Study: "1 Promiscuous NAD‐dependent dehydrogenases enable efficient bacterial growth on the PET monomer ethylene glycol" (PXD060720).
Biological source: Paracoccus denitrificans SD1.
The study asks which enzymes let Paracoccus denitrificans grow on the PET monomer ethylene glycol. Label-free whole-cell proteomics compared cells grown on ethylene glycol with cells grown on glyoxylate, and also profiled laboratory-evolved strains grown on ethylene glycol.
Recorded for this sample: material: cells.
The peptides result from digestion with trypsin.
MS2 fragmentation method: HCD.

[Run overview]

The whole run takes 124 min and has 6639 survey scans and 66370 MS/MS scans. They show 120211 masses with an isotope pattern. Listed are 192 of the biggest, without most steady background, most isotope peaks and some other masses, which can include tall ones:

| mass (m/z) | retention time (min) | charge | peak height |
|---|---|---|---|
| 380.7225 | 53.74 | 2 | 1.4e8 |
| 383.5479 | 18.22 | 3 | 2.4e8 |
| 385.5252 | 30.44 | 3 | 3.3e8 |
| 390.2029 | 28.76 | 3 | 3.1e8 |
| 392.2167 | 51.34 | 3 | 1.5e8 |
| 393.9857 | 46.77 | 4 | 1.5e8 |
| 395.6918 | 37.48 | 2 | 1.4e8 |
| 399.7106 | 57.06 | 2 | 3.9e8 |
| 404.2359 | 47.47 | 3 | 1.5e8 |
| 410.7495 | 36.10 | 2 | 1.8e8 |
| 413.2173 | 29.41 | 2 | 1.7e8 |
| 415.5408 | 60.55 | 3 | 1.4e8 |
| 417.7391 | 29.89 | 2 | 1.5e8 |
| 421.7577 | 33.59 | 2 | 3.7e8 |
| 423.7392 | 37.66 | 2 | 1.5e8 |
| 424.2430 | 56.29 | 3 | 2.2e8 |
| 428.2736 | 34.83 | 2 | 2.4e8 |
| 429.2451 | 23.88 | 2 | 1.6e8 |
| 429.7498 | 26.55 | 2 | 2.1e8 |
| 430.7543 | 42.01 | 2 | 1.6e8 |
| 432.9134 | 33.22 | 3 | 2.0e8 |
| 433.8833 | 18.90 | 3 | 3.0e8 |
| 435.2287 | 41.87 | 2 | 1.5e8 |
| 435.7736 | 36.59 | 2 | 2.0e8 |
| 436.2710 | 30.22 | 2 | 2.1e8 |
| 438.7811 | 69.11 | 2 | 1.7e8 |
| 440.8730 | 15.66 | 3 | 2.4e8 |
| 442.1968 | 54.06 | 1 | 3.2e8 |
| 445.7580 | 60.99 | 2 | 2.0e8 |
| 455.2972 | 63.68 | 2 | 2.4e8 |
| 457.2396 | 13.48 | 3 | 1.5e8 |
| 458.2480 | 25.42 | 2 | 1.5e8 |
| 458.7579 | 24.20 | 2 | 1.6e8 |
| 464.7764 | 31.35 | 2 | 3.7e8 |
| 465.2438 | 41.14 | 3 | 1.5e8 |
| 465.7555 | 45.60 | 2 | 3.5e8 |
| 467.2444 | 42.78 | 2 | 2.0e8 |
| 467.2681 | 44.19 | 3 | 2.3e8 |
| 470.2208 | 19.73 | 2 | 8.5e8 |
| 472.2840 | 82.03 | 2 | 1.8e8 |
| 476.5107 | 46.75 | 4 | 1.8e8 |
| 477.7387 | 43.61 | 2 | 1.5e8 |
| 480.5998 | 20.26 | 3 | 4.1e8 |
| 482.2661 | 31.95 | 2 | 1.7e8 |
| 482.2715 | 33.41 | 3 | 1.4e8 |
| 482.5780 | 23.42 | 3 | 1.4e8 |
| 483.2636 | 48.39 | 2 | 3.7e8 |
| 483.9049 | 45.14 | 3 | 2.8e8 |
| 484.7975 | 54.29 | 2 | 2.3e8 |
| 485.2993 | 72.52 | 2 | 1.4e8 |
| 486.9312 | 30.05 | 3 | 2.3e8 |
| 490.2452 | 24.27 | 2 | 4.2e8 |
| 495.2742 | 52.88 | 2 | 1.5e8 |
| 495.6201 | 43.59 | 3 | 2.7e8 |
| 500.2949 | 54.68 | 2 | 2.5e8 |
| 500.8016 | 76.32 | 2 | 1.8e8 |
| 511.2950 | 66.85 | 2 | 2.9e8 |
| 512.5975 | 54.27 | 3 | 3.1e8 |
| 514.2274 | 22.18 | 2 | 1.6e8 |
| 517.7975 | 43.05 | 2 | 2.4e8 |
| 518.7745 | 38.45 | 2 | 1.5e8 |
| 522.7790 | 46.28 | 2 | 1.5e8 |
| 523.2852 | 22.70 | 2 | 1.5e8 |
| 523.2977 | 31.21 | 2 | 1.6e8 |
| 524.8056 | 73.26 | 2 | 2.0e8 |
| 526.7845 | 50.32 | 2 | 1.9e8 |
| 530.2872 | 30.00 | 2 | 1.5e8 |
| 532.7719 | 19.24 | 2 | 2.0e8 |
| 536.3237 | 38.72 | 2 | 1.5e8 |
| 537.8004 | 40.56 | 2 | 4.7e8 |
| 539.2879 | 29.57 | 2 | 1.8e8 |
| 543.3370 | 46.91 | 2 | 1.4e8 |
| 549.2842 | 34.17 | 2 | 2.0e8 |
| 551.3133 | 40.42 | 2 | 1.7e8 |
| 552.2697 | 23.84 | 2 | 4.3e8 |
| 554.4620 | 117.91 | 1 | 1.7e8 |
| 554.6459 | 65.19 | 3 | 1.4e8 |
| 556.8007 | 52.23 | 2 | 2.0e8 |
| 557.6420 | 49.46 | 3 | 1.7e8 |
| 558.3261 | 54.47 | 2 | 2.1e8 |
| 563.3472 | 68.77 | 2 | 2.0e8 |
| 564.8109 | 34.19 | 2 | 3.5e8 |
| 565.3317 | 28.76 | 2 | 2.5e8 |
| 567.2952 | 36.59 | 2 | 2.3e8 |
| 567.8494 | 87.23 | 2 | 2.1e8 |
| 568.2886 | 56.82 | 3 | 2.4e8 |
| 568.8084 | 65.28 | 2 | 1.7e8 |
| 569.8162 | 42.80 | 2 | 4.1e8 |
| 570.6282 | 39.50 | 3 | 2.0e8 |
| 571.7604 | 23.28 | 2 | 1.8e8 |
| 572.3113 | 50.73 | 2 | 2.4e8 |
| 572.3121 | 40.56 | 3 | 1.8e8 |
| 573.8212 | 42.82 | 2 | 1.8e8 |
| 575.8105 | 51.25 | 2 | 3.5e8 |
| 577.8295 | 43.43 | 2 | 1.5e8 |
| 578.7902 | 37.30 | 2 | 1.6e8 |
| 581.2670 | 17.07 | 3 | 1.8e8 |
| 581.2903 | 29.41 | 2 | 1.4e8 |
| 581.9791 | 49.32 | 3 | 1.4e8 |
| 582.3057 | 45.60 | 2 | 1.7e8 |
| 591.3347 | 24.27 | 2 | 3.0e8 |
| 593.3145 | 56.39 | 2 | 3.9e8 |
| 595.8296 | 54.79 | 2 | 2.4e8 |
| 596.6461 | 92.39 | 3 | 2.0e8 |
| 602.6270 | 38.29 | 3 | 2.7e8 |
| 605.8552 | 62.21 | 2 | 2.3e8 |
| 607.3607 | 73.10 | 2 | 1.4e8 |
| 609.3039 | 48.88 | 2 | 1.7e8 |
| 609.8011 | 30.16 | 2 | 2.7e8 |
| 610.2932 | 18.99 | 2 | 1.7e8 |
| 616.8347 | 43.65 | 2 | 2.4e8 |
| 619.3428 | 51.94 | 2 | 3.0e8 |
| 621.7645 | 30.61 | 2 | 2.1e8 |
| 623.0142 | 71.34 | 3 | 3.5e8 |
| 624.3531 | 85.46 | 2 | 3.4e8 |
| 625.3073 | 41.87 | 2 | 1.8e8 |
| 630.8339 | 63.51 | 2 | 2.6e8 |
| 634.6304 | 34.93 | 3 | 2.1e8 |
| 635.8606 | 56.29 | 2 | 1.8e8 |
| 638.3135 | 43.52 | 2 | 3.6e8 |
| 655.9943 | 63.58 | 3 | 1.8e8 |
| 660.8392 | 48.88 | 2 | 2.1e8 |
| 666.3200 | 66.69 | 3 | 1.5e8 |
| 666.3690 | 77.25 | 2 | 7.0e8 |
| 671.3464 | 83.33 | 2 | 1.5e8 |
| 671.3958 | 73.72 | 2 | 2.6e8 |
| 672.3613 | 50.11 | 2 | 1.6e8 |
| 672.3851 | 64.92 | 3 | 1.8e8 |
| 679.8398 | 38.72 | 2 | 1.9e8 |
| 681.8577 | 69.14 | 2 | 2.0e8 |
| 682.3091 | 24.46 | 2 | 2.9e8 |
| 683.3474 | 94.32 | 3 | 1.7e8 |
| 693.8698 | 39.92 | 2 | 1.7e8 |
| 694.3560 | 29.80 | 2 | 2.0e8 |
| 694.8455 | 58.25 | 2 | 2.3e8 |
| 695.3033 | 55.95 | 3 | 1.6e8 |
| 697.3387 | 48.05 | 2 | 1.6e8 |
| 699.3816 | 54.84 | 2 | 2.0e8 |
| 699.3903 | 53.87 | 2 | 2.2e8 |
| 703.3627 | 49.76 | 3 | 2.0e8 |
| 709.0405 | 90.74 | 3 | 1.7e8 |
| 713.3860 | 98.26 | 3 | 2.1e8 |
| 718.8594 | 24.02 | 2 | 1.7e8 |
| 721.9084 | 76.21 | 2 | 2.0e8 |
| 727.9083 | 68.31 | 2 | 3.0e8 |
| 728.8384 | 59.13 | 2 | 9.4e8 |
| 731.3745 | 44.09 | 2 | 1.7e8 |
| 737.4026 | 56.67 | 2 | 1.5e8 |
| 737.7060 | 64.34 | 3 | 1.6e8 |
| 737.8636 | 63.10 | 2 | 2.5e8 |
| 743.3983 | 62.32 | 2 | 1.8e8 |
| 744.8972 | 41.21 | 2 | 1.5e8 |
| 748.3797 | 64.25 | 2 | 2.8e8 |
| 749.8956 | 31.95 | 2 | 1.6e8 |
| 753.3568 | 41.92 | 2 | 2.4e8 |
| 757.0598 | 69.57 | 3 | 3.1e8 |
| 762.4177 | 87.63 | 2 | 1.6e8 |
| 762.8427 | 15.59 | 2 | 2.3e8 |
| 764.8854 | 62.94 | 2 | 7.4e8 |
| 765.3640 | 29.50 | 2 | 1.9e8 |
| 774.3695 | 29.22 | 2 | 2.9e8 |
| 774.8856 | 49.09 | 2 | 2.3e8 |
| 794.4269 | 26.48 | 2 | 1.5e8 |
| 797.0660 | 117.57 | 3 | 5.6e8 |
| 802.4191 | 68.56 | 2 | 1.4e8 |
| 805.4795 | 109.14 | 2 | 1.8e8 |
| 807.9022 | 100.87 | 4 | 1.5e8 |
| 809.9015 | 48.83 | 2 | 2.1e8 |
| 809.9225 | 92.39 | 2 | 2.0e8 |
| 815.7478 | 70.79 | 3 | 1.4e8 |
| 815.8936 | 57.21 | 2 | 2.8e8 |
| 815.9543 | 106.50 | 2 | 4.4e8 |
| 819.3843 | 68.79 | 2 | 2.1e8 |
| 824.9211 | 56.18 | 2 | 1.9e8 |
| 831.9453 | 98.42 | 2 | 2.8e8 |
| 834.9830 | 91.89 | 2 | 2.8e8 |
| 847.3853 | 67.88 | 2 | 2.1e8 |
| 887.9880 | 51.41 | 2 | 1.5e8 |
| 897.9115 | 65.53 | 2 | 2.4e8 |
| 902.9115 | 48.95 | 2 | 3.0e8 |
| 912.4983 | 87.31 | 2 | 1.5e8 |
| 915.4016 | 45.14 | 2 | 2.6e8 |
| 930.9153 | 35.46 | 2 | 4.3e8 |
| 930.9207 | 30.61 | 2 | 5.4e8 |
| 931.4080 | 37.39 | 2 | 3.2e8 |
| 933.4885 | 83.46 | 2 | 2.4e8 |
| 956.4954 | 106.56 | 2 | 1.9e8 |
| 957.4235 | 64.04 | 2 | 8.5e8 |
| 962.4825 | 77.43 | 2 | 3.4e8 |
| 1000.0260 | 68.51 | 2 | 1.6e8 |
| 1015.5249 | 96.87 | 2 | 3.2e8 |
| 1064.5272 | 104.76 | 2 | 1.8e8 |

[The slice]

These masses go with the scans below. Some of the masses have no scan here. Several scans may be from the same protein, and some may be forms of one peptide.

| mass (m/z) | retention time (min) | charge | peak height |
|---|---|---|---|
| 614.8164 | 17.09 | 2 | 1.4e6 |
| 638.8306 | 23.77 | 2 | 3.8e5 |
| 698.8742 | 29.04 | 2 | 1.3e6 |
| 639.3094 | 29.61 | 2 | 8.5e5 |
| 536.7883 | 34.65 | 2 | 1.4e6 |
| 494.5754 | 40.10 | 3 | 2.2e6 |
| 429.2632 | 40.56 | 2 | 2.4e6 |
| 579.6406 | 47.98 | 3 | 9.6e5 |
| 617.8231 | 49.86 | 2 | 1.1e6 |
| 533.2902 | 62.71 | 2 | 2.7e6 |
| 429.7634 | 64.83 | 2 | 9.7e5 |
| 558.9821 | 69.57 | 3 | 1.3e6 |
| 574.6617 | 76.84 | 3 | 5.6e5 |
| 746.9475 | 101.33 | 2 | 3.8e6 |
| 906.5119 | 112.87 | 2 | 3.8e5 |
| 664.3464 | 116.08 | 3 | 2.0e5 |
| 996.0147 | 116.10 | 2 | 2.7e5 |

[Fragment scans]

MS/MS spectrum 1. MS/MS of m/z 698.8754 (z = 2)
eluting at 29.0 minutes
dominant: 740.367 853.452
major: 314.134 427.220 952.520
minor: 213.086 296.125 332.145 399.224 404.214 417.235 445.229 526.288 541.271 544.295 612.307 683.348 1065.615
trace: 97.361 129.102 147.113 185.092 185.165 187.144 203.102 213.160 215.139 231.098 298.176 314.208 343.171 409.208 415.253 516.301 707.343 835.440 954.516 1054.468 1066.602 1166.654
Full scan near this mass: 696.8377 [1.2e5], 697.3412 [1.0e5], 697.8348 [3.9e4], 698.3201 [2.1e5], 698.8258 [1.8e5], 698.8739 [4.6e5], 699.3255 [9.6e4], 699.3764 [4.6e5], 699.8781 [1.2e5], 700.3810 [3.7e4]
Fragment annotation: y1 +K at 147.113, y4 +GAE at 404.214, y5 +H at 541.271, y6 +A at 612.307, y7 +A at 683.348, y8 +G at 740.367, y9 +I at 853.452, y10 +V at 952.520, y12 +TL at 1166.654, b2 +ET at 231.098, b3 +T at 332.145, b4 +L at 445.229, b5 +V at 544.295, y1-H2O at 129.102, y9-H2O at 835.440, b2-H2O at 213.086, b3-H2O at 314.134, b4-H2O at 427.220, b5-H2O at 526.288, a2 at 203.102, a4 at 417.235, a5 at 516.301, internal LV-CO at 185.165, internal TL-CO at 187.144, internal LV at 213.160, internal TL at 215.139, internal TLV at 314.208, internal TTLV at 415.253
Candidate peptides:
1. ETTLVIGAAHGAEK [0.99]

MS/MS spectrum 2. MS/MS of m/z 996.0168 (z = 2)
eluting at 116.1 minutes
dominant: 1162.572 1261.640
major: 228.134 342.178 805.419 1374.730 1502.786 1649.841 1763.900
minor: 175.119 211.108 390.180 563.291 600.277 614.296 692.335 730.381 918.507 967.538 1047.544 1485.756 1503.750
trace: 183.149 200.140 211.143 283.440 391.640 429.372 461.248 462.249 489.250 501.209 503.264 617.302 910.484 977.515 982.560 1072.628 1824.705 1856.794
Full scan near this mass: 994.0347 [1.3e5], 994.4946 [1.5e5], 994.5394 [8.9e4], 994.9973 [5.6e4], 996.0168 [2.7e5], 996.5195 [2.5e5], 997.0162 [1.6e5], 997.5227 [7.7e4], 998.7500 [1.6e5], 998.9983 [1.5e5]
Fragment annotation: y1 +R at 175.119, y3 +WT at 462.249, y4 +T at 563.291, y5 +E at 692.335, y6 +L at 805.419, y7 +L at 918.507, y8 +E at 1047.544, y9 +D at 1162.572, y10 +V at 1261.640, y11 +L at 1374.730, y12 +Q at 1502.786, y13 +F at 1649.841, y14 +N at 1763.900, b2 +VQ at 228.134, b3 +N at 342.178, b4 +F at 489.250, b5 +Q at 617.302, b6 +L at 730.381, y12-NH3 at 1485.756, b2-NH3 at 211.108, b5-NH3 at 600.277, a2 at 200.140, a4 at 461.248, internal NFQL at 503.264
Candidate peptides:
1. VQNFQLVDELLETWTR [0.99]

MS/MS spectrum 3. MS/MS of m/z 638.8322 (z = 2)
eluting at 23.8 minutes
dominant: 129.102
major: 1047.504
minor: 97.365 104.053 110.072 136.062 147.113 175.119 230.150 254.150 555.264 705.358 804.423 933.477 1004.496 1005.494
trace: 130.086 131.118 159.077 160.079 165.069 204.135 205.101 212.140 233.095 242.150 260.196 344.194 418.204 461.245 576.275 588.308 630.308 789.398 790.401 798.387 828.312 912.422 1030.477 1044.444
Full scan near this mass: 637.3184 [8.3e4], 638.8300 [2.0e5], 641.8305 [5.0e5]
Fragment annotation: y1 +K at 147.113, y2 +L at 260.196, y6 at 705.358, y7 +V at 804.423, y8 +E at 933.477, y9 +N at 1047.504, y10++ +K at 588.308, b2 +TK at 230.150, b3 +N at 344.194, y1-H2O at 129.102, y1-NH3 at 130.086, y9-NH3 at 1030.477, b2-H2O at 212.140, precursor-NH3++ at 630.308, imm(M) at 104.053
Candidate peptides:
1. TKNEVADQMLK [0.99]

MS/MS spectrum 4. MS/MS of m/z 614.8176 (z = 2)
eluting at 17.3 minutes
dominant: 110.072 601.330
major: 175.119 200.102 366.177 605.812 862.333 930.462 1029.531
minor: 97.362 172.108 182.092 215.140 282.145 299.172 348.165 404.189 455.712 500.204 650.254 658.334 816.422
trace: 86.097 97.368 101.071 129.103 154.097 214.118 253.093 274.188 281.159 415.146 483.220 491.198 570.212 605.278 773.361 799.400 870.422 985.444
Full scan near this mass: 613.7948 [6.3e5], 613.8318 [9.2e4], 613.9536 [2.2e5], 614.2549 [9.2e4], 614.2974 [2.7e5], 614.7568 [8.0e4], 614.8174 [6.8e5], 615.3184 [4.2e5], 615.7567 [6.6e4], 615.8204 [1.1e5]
Fragment annotation: y1 +R at 175.119, y5 at 601.330, y7 +SQ at 816.422, y8 +N at 930.462, y9 +V at 1029.531, b2 +QA at 200.102, b3 +V at 299.172, y7-NH3 at 799.400, b2-H2O at 182.092, b3-H2O at 281.159, b3-NH3 at 282.145, b5-NH3 at 483.220, a1 at 101.071, a2 at 172.108, precursor-H2O++ at 605.812, internal VN at 214.118, imm(L/I) at 86.097
Candidate peptides:
1. QAVNSQPSIER [0.99]

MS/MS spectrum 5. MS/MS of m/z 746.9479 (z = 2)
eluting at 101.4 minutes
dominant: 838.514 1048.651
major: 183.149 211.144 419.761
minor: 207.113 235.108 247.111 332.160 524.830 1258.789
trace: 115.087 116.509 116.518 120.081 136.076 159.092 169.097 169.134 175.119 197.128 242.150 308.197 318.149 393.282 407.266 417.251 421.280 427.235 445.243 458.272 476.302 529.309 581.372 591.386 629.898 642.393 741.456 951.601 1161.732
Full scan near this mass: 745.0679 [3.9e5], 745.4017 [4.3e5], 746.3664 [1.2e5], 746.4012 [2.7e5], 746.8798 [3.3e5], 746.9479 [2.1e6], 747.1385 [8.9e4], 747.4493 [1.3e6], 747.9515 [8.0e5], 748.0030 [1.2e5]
Fragment annotation: y1 +R at 175.119, y4 +PSV at 458.272, y5 +A at 529.309, y6 +I at 642.393, y7 +V at 741.456, y8 +P at 838.514, y8++ at 419.761, y9 +L at 951.601, y9++ at 476.302, y10 +P at 1048.651, y10++ at 524.830, y11 +L at 1161.732, y11++ at 581.372, y12 +P at 1258.789, y12++ at 629.898, b2 +SF at 235.108, b3 +P at 332.160, b4 +L at 445.243, b4-H2O at 427.235, a2 at 207.113, a4 at 417.251, internal AP at 169.097, internal PV-CO at 169.134, internal PL-CO at 183.149, internal PV at 197.128, internal PL at 211.144, internal PLP at 308.197, internal PLPV at 407.266, internal PLPL at 421.280, internal PLPVIA at 591.386, imm(F) at 120.081
Candidate peptides:
1. SFPLPLPVIAPSVR [0.99]

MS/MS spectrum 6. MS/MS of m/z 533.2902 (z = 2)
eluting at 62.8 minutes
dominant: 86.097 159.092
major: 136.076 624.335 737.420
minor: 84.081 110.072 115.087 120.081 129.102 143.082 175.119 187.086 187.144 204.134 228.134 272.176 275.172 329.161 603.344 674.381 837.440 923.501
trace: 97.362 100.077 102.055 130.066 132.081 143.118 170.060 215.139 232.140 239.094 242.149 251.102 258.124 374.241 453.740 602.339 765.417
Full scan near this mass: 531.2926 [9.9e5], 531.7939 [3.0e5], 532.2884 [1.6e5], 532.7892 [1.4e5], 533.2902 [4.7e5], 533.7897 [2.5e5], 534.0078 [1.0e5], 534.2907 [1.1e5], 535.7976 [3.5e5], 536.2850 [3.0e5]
Fragment annotation: y2 +GK at 204.134, y3 +A at 275.172, y4 +V at 374.241, y6 +SY at 624.335, y7 +L at 737.420, y8 +W at 923.501, b2 +AA at 143.082, b3 +W at 329.161, y1-H2O at 129.102, y8-NH3++ at 453.740, a2 at 115.087, internal VAG at 228.134, internal SY at 251.102, internal AW at 258.124, imm(K-NH3) at 84.081, imm(L/I) at 86.097, imm(Y) at 136.076, imm(W) at 159.092
Candidate peptides:
1. AAWLSYVAGK [0.99]

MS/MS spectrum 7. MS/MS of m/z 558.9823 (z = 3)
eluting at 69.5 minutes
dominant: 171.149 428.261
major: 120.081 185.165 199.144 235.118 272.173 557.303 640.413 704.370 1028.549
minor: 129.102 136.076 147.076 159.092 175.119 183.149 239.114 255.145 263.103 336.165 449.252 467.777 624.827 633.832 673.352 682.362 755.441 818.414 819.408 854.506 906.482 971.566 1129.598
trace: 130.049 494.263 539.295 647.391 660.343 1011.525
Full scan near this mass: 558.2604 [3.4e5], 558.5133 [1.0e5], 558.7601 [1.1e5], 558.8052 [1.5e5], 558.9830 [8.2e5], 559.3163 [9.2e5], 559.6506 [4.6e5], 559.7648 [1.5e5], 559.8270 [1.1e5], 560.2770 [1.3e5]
Fragment annotation: y1 +R at 175.119, y2 +P at 272.173, y4 +GV at 428.261, y5 +E at 557.303, y6 +F at 704.370, y7 +N at 818.414, y9 +PL at 1028.549, y10 +T at 1129.598, y11++ +H at 633.832, y12++ +P at 682.362, b2 +VV at 199.144, b6 at 647.391, b9 +PLN at 971.566, y2-NH3 at 255.145, y5-H2O at 539.295, y9-NH3 at 1011.525, y11-H2O++ at 624.827, y12-H2O++ at 673.352, a2 at 171.149, internal PH at 235.118, internal HT at 239.114, internal PHT at 336.165, internal LPHT at 449.252, internal PHTPLN at 660.343, imm(F) at 120.081
Candidate peptides:
1. VVLPHTPLNFEGVPR [0.99]

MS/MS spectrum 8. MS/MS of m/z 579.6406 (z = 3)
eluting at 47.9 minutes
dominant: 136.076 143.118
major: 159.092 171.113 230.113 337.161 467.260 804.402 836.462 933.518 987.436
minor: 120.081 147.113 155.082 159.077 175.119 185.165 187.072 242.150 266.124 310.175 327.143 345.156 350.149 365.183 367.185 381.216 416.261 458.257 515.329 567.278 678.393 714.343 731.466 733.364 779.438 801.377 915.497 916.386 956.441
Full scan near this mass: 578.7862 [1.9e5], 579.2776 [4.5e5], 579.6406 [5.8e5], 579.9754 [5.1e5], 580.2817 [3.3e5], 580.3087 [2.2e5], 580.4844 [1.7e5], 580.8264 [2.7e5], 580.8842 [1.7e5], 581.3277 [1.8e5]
Fragment annotation: y1 +R at 175.119, y3 +LQ at 416.261, y4 +V at 515.329, y5 +Y at 678.393, y6 +T at 779.438, y7 +G at 836.462, y8 +P at 933.518, y8++ at 467.260, b3 +AGH at 266.124, b4 +A at 337.161, b8 at 733.364, b8++ at 367.185, b9 +A at 804.402, y6-H2O++ at 381.216, y8-H2O at 915.497, y8-H2O++ at 458.257, internal PG at 155.082, internal GT at 159.077, internal AD at 187.072, internal LQ at 242.150, imm(Y) at 136.076
Candidate peptides:
1. AGHAPLADAPGTYVLQR [0.99]

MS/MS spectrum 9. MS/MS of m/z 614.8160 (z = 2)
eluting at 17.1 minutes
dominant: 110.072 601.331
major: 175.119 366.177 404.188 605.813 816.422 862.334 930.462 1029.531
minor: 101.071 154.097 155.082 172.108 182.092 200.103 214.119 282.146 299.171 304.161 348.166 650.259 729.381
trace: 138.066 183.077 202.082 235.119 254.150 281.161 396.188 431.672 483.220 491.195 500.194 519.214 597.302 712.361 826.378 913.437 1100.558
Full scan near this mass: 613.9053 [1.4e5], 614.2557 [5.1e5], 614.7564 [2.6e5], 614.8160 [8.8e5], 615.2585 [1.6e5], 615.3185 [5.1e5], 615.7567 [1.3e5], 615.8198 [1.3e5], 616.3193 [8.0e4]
The same precursor as scan 4 and at about the same time. The peaks in common include that scan's b2, b3, y1, y5, y7, y8 and y9.
Fragment annotation: y1 +R at 175.119, y2 +E at 304.161, y5 +PSI at 601.331, y7 +SQ at 816.422, y8 +N at 930.462, y9 +V at 1029.531, b2 +QA at 200.103, b3 +V at 299.171, y6-NH3 at 712.361, y8-NH3 at 913.437, b2-H2O at 182.092, b2-NH3 at 183.077, b3-H2O at 281.161, b3-NH3 at 282.146, b4-NH3 at 396.188, b5-NH3 at 483.220, a1 at 101.071, a2 at 172.108, precursor-H2O++ at 605.813, internal NS at 202.082, internal VN at 214.119
Candidate peptides:
1. QAVNSQPSIER [0.99]

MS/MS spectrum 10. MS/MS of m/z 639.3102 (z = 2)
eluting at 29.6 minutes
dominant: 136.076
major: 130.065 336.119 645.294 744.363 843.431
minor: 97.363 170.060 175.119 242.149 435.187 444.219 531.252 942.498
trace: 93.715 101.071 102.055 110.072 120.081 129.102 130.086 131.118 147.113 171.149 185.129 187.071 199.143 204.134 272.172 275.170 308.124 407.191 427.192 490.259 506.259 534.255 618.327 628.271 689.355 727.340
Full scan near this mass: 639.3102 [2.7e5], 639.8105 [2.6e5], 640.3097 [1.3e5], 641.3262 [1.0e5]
Fragment annotation: y1 +R at 175.119, y4 +PGD at 444.219, y5 +S at 531.252, y6 +N at 645.294, y7 +V at 744.363, y8 +V at 843.431, y9 +V at 942.498, b3 +DGY at 336.119, b4 +V at 435.187, b5 +V at 534.255, y4-NH3 at 427.192, y6-NH3 at 628.271, y7-NH3 at 727.340, a3 at 308.124, a4 at 407.191, a5 at 506.259, internal VV-CO at 171.149, internal VV at 199.143, imm(Y) at 136.076
Candidate peptides:
1. DGYVVVNSPGDR [0.99]

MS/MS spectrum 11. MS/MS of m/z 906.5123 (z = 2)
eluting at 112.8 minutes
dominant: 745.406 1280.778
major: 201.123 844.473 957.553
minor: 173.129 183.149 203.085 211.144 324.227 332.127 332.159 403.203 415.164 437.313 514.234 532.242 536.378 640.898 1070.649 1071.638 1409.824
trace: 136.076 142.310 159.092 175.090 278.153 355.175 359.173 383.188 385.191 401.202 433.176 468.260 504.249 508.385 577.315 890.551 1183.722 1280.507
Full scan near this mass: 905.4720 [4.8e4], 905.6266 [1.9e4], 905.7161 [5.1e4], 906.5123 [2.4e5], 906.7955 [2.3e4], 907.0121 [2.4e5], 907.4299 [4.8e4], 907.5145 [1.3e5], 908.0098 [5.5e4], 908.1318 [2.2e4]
Fragment annotation: y2 +MK at 278.153, y4 +WI at 577.315, y6 +PA at 745.406, y7 +V at 844.473, y8 +I at 957.553, y9 +L at 1070.649, y10 +I at 1183.722, y11 +P at 1280.778, y11++ at 640.898, y12 +E at 1409.824, b2 +TV at 201.123, b3 +M at 332.159, b4 +A at 403.203, b5 +E at 532.242, b4-H2O at 385.191, b5-H2O at 514.234, a2 at 173.129, a5 at 504.249, internal MA-CO at 175.090, internal PI-CO at 183.149, internal MA at 203.085, internal PI at 211.144, internal PIL at 324.227, internal MAE at 332.127, internal PAW at 355.175, internal PILI at 437.313, internal PAWI at 468.260, internal PILIV at 536.378, imm(W) at 159.092
Candidate peptides:
1. TVMAEPILIVPAWIMK [0.99]

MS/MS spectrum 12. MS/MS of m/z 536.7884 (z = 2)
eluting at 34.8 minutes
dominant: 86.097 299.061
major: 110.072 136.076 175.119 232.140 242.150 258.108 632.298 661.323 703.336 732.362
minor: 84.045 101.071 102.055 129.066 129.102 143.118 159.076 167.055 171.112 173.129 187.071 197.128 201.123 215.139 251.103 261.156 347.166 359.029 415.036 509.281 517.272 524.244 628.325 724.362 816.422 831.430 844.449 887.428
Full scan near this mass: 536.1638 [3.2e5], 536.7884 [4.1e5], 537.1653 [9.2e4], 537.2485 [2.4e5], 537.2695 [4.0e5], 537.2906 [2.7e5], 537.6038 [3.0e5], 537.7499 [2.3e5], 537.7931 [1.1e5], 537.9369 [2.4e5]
Fragment annotation: y1 +R at 175.119, y6 at 661.323, y7 +A at 732.362, y8 +V at 831.430, b2 +GA at 129.066, b3 +L at 242.150, a2 at 101.071, imm(L/I) at 86.097
Candidate peptides:
1. GALVAGLSNDR [0.98]

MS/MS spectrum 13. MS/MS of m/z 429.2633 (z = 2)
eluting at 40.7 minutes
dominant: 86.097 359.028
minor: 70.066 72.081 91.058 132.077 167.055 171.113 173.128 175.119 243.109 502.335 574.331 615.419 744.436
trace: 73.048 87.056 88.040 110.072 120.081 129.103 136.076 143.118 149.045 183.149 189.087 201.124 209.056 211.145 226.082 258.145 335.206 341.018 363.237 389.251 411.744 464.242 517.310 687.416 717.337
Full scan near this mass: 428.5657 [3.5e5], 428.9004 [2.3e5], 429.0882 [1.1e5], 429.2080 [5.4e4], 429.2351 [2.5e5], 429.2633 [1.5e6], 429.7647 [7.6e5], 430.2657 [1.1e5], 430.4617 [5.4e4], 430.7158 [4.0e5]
Fragment annotation: y1 +R at 175.119, y5 at 517.310, y6 +G at 574.331, y7 +L at 687.416, y8 +G at 744.436, b2 +LG at 171.113, y7-H2O++ at 335.206, a2 at 143.118, internal LGS at 258.145, imm(L/I) at 86.097
Candidate peptides:
1. LGLGSAALR [0.95]

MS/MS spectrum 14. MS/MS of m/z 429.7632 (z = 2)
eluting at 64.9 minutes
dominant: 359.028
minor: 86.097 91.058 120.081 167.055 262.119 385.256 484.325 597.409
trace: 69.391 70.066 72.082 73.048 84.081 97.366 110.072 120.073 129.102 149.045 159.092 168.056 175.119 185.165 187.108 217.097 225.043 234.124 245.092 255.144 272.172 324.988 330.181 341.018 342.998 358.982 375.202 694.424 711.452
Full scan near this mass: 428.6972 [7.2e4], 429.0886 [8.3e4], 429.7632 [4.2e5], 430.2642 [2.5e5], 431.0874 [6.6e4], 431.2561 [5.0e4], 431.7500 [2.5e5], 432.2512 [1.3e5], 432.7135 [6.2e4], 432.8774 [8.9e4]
Fragment annotation: y1 +R at 175.119, y2 +P at 272.172, y3 +L at 385.256, y4 +V at 484.325, y5 +L at 597.409, y6 +N at 711.452, b2 +FN at 262.119, b3 +L at 375.202, y2-NH3 at 255.144, y6-NH3 at 694.424, b2-NH3 at 245.092, a2 at 234.124, imm(P) at 70.066, imm(V) at 72.082, imm(L/I) at 86.097, imm(F) at 120.081
Candidate peptides:
1. FNLVLPR [0.99]

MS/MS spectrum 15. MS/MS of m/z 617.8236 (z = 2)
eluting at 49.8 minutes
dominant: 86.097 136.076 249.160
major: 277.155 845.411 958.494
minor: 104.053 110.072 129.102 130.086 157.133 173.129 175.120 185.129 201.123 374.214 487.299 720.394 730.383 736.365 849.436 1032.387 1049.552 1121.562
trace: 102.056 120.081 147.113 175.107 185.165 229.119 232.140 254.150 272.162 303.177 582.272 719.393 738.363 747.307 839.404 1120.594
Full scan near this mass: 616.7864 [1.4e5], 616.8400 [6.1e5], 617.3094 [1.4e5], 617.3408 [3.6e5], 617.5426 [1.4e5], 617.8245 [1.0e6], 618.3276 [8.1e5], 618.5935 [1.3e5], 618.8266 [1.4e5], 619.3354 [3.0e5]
Fragment annotation: y1 +R at 175.120, y2 +G at 232.140, y3 +A at 303.177, y4 +A at 374.214, y5 +L at 487.299, y7 +NE at 730.383, y8 +D at 845.411, y9 +L at 958.494, y10 +Y at 1121.562, b2 +LY at 277.155, a2 at 249.160, internal LA-CO at 157.133, internal LA at 185.129, internal LD-CO at 201.123, internal LD at 229.119, imm(L/I) at 86.097, imm(E) at 102.056, imm(Y) at 136.076
Candidate peptides:
1. LYLDNELAAGR [0.99]

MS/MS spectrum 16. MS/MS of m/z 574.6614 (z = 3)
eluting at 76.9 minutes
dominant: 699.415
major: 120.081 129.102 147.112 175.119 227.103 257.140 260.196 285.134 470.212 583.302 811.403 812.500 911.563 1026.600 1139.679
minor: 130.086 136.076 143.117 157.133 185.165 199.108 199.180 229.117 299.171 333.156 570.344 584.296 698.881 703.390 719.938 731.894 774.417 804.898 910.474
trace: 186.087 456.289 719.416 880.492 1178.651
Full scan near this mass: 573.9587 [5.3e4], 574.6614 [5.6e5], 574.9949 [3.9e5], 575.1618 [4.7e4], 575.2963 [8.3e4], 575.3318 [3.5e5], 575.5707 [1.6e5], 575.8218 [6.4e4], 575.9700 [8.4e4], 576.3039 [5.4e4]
Fragment annotation: y1 +K at 147.112, y2 +L at 260.196, y6 at 699.415, y7 +I at 812.500, y8 +V at 911.563, y8++ at 456.289, y9 +D at 1026.600, y10 +L at 1139.679, y10++ at 570.344, y13++ +NAI at 719.416, b2 +HF at 285.134, b4 +NA at 470.212, b5 +I at 583.302, b7 +LD at 811.403, b8 +V at 910.474, b13++ at 731.894, y1-H2O at 129.102, y1-NH3 at 130.086, a2 at 257.140, internal NA at 186.087, internal PE-CO at 199.108, internal PE at 227.103, internal LD at 229.117, internal NAI at 299.171, internal FNA at 333.156, imm(F) at 120.081
Candidate peptides:
1. HFNAILDVIGRPELK [0.99]

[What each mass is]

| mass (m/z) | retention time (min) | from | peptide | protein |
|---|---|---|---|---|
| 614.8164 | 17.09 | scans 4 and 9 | QAVNSQPSIER | Transcriptional regulator, DeoR family (A1B9P4) |
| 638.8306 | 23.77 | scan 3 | TKNEVADQMLK | L-carnitine dehydratase/bile acid-inducible protein F (A1B714) |
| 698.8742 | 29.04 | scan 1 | ETTLVIGAAHGAEK | Transcriptional regulator, DeoR family (A1B9P4) |
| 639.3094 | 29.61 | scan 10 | DGYVVVNSPGDR | L-carnitine dehydratase/bile acid-inducible protein F (A1B714) |
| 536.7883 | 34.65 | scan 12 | GALVAGLSNDR | Transcriptional regulator, DeoR family (A1B9P4) |
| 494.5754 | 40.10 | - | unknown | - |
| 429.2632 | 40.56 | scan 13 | LGLGSAALR | L-carnitine dehydratase/bile acid-inducible protein F (A1B714) |
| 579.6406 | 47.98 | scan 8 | AGHAPLADAPGTYVLQR | Poly-beta-hydroxybutyrate polymerase domain protein (A1BCB9) |
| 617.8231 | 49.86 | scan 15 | LYLDNELAAGR | Poly-beta-hydroxybutyrate polymerase domain protein (A1BCB9) |
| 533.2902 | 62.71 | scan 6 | AAWLSYVAGK | Transcriptional regulator, DeoR family (A1B9P4) |
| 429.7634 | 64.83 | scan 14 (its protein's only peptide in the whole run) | FNLVLPR | mauR (rests on one peptide) |
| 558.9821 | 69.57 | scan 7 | VVLPHTPLNFEGVPR | L-carnitine dehydratase/bile acid-inducible protein F (A1B714) |
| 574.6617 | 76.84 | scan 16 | HFNAILDVIGRPELK | L-carnitine dehydratase/bile acid-inducible protein F (A1B714) |
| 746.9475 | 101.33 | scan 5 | SFPLPLPVIAPSVR | Transcriptional regulator, DeoR family (A1B9P4) |
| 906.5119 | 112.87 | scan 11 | TVMAEPILIVPAWIMK | Poly-beta-hydroxybutyrate polymerase domain protein (A1BCB9) |
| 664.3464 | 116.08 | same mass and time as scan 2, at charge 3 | VQNFQLVDELLETWTR | L-carnitine dehydratase/bile acid-inducible protein F (A1B714) |
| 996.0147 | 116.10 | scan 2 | VQNFQLVDELLETWTR | L-carnitine dehydratase/bile acid-inducible protein F (A1B714) |

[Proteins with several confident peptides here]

- Scans 1, 4, 5, 6, 9 and 12: 5 peptides of Transcriptional regulator, DeoR family (Pden_4174, A1B9P4). These scans cover residues 14-23, 166-179, 182-192, 248-258 and 268-281 of its 310 residues.
- Scans 2, 3, 7, 10, 13 and 16: 6 peptides of L-carnitine dehydratase/bile acid-inducible protein F (Pden_3227, A1B714). These scans cover residues 116-124, 256-282, 294-309, 312-322 and 359-373 of its 410 residues.
- Scans 8, 11 and 15: 3 peptides of Poly-beta-hydroxybutyrate polymerase domain protein (Pden_5103, A1BCB9). These scans cover residues 246-261, 451-461 and 584-600 of its 600 residues.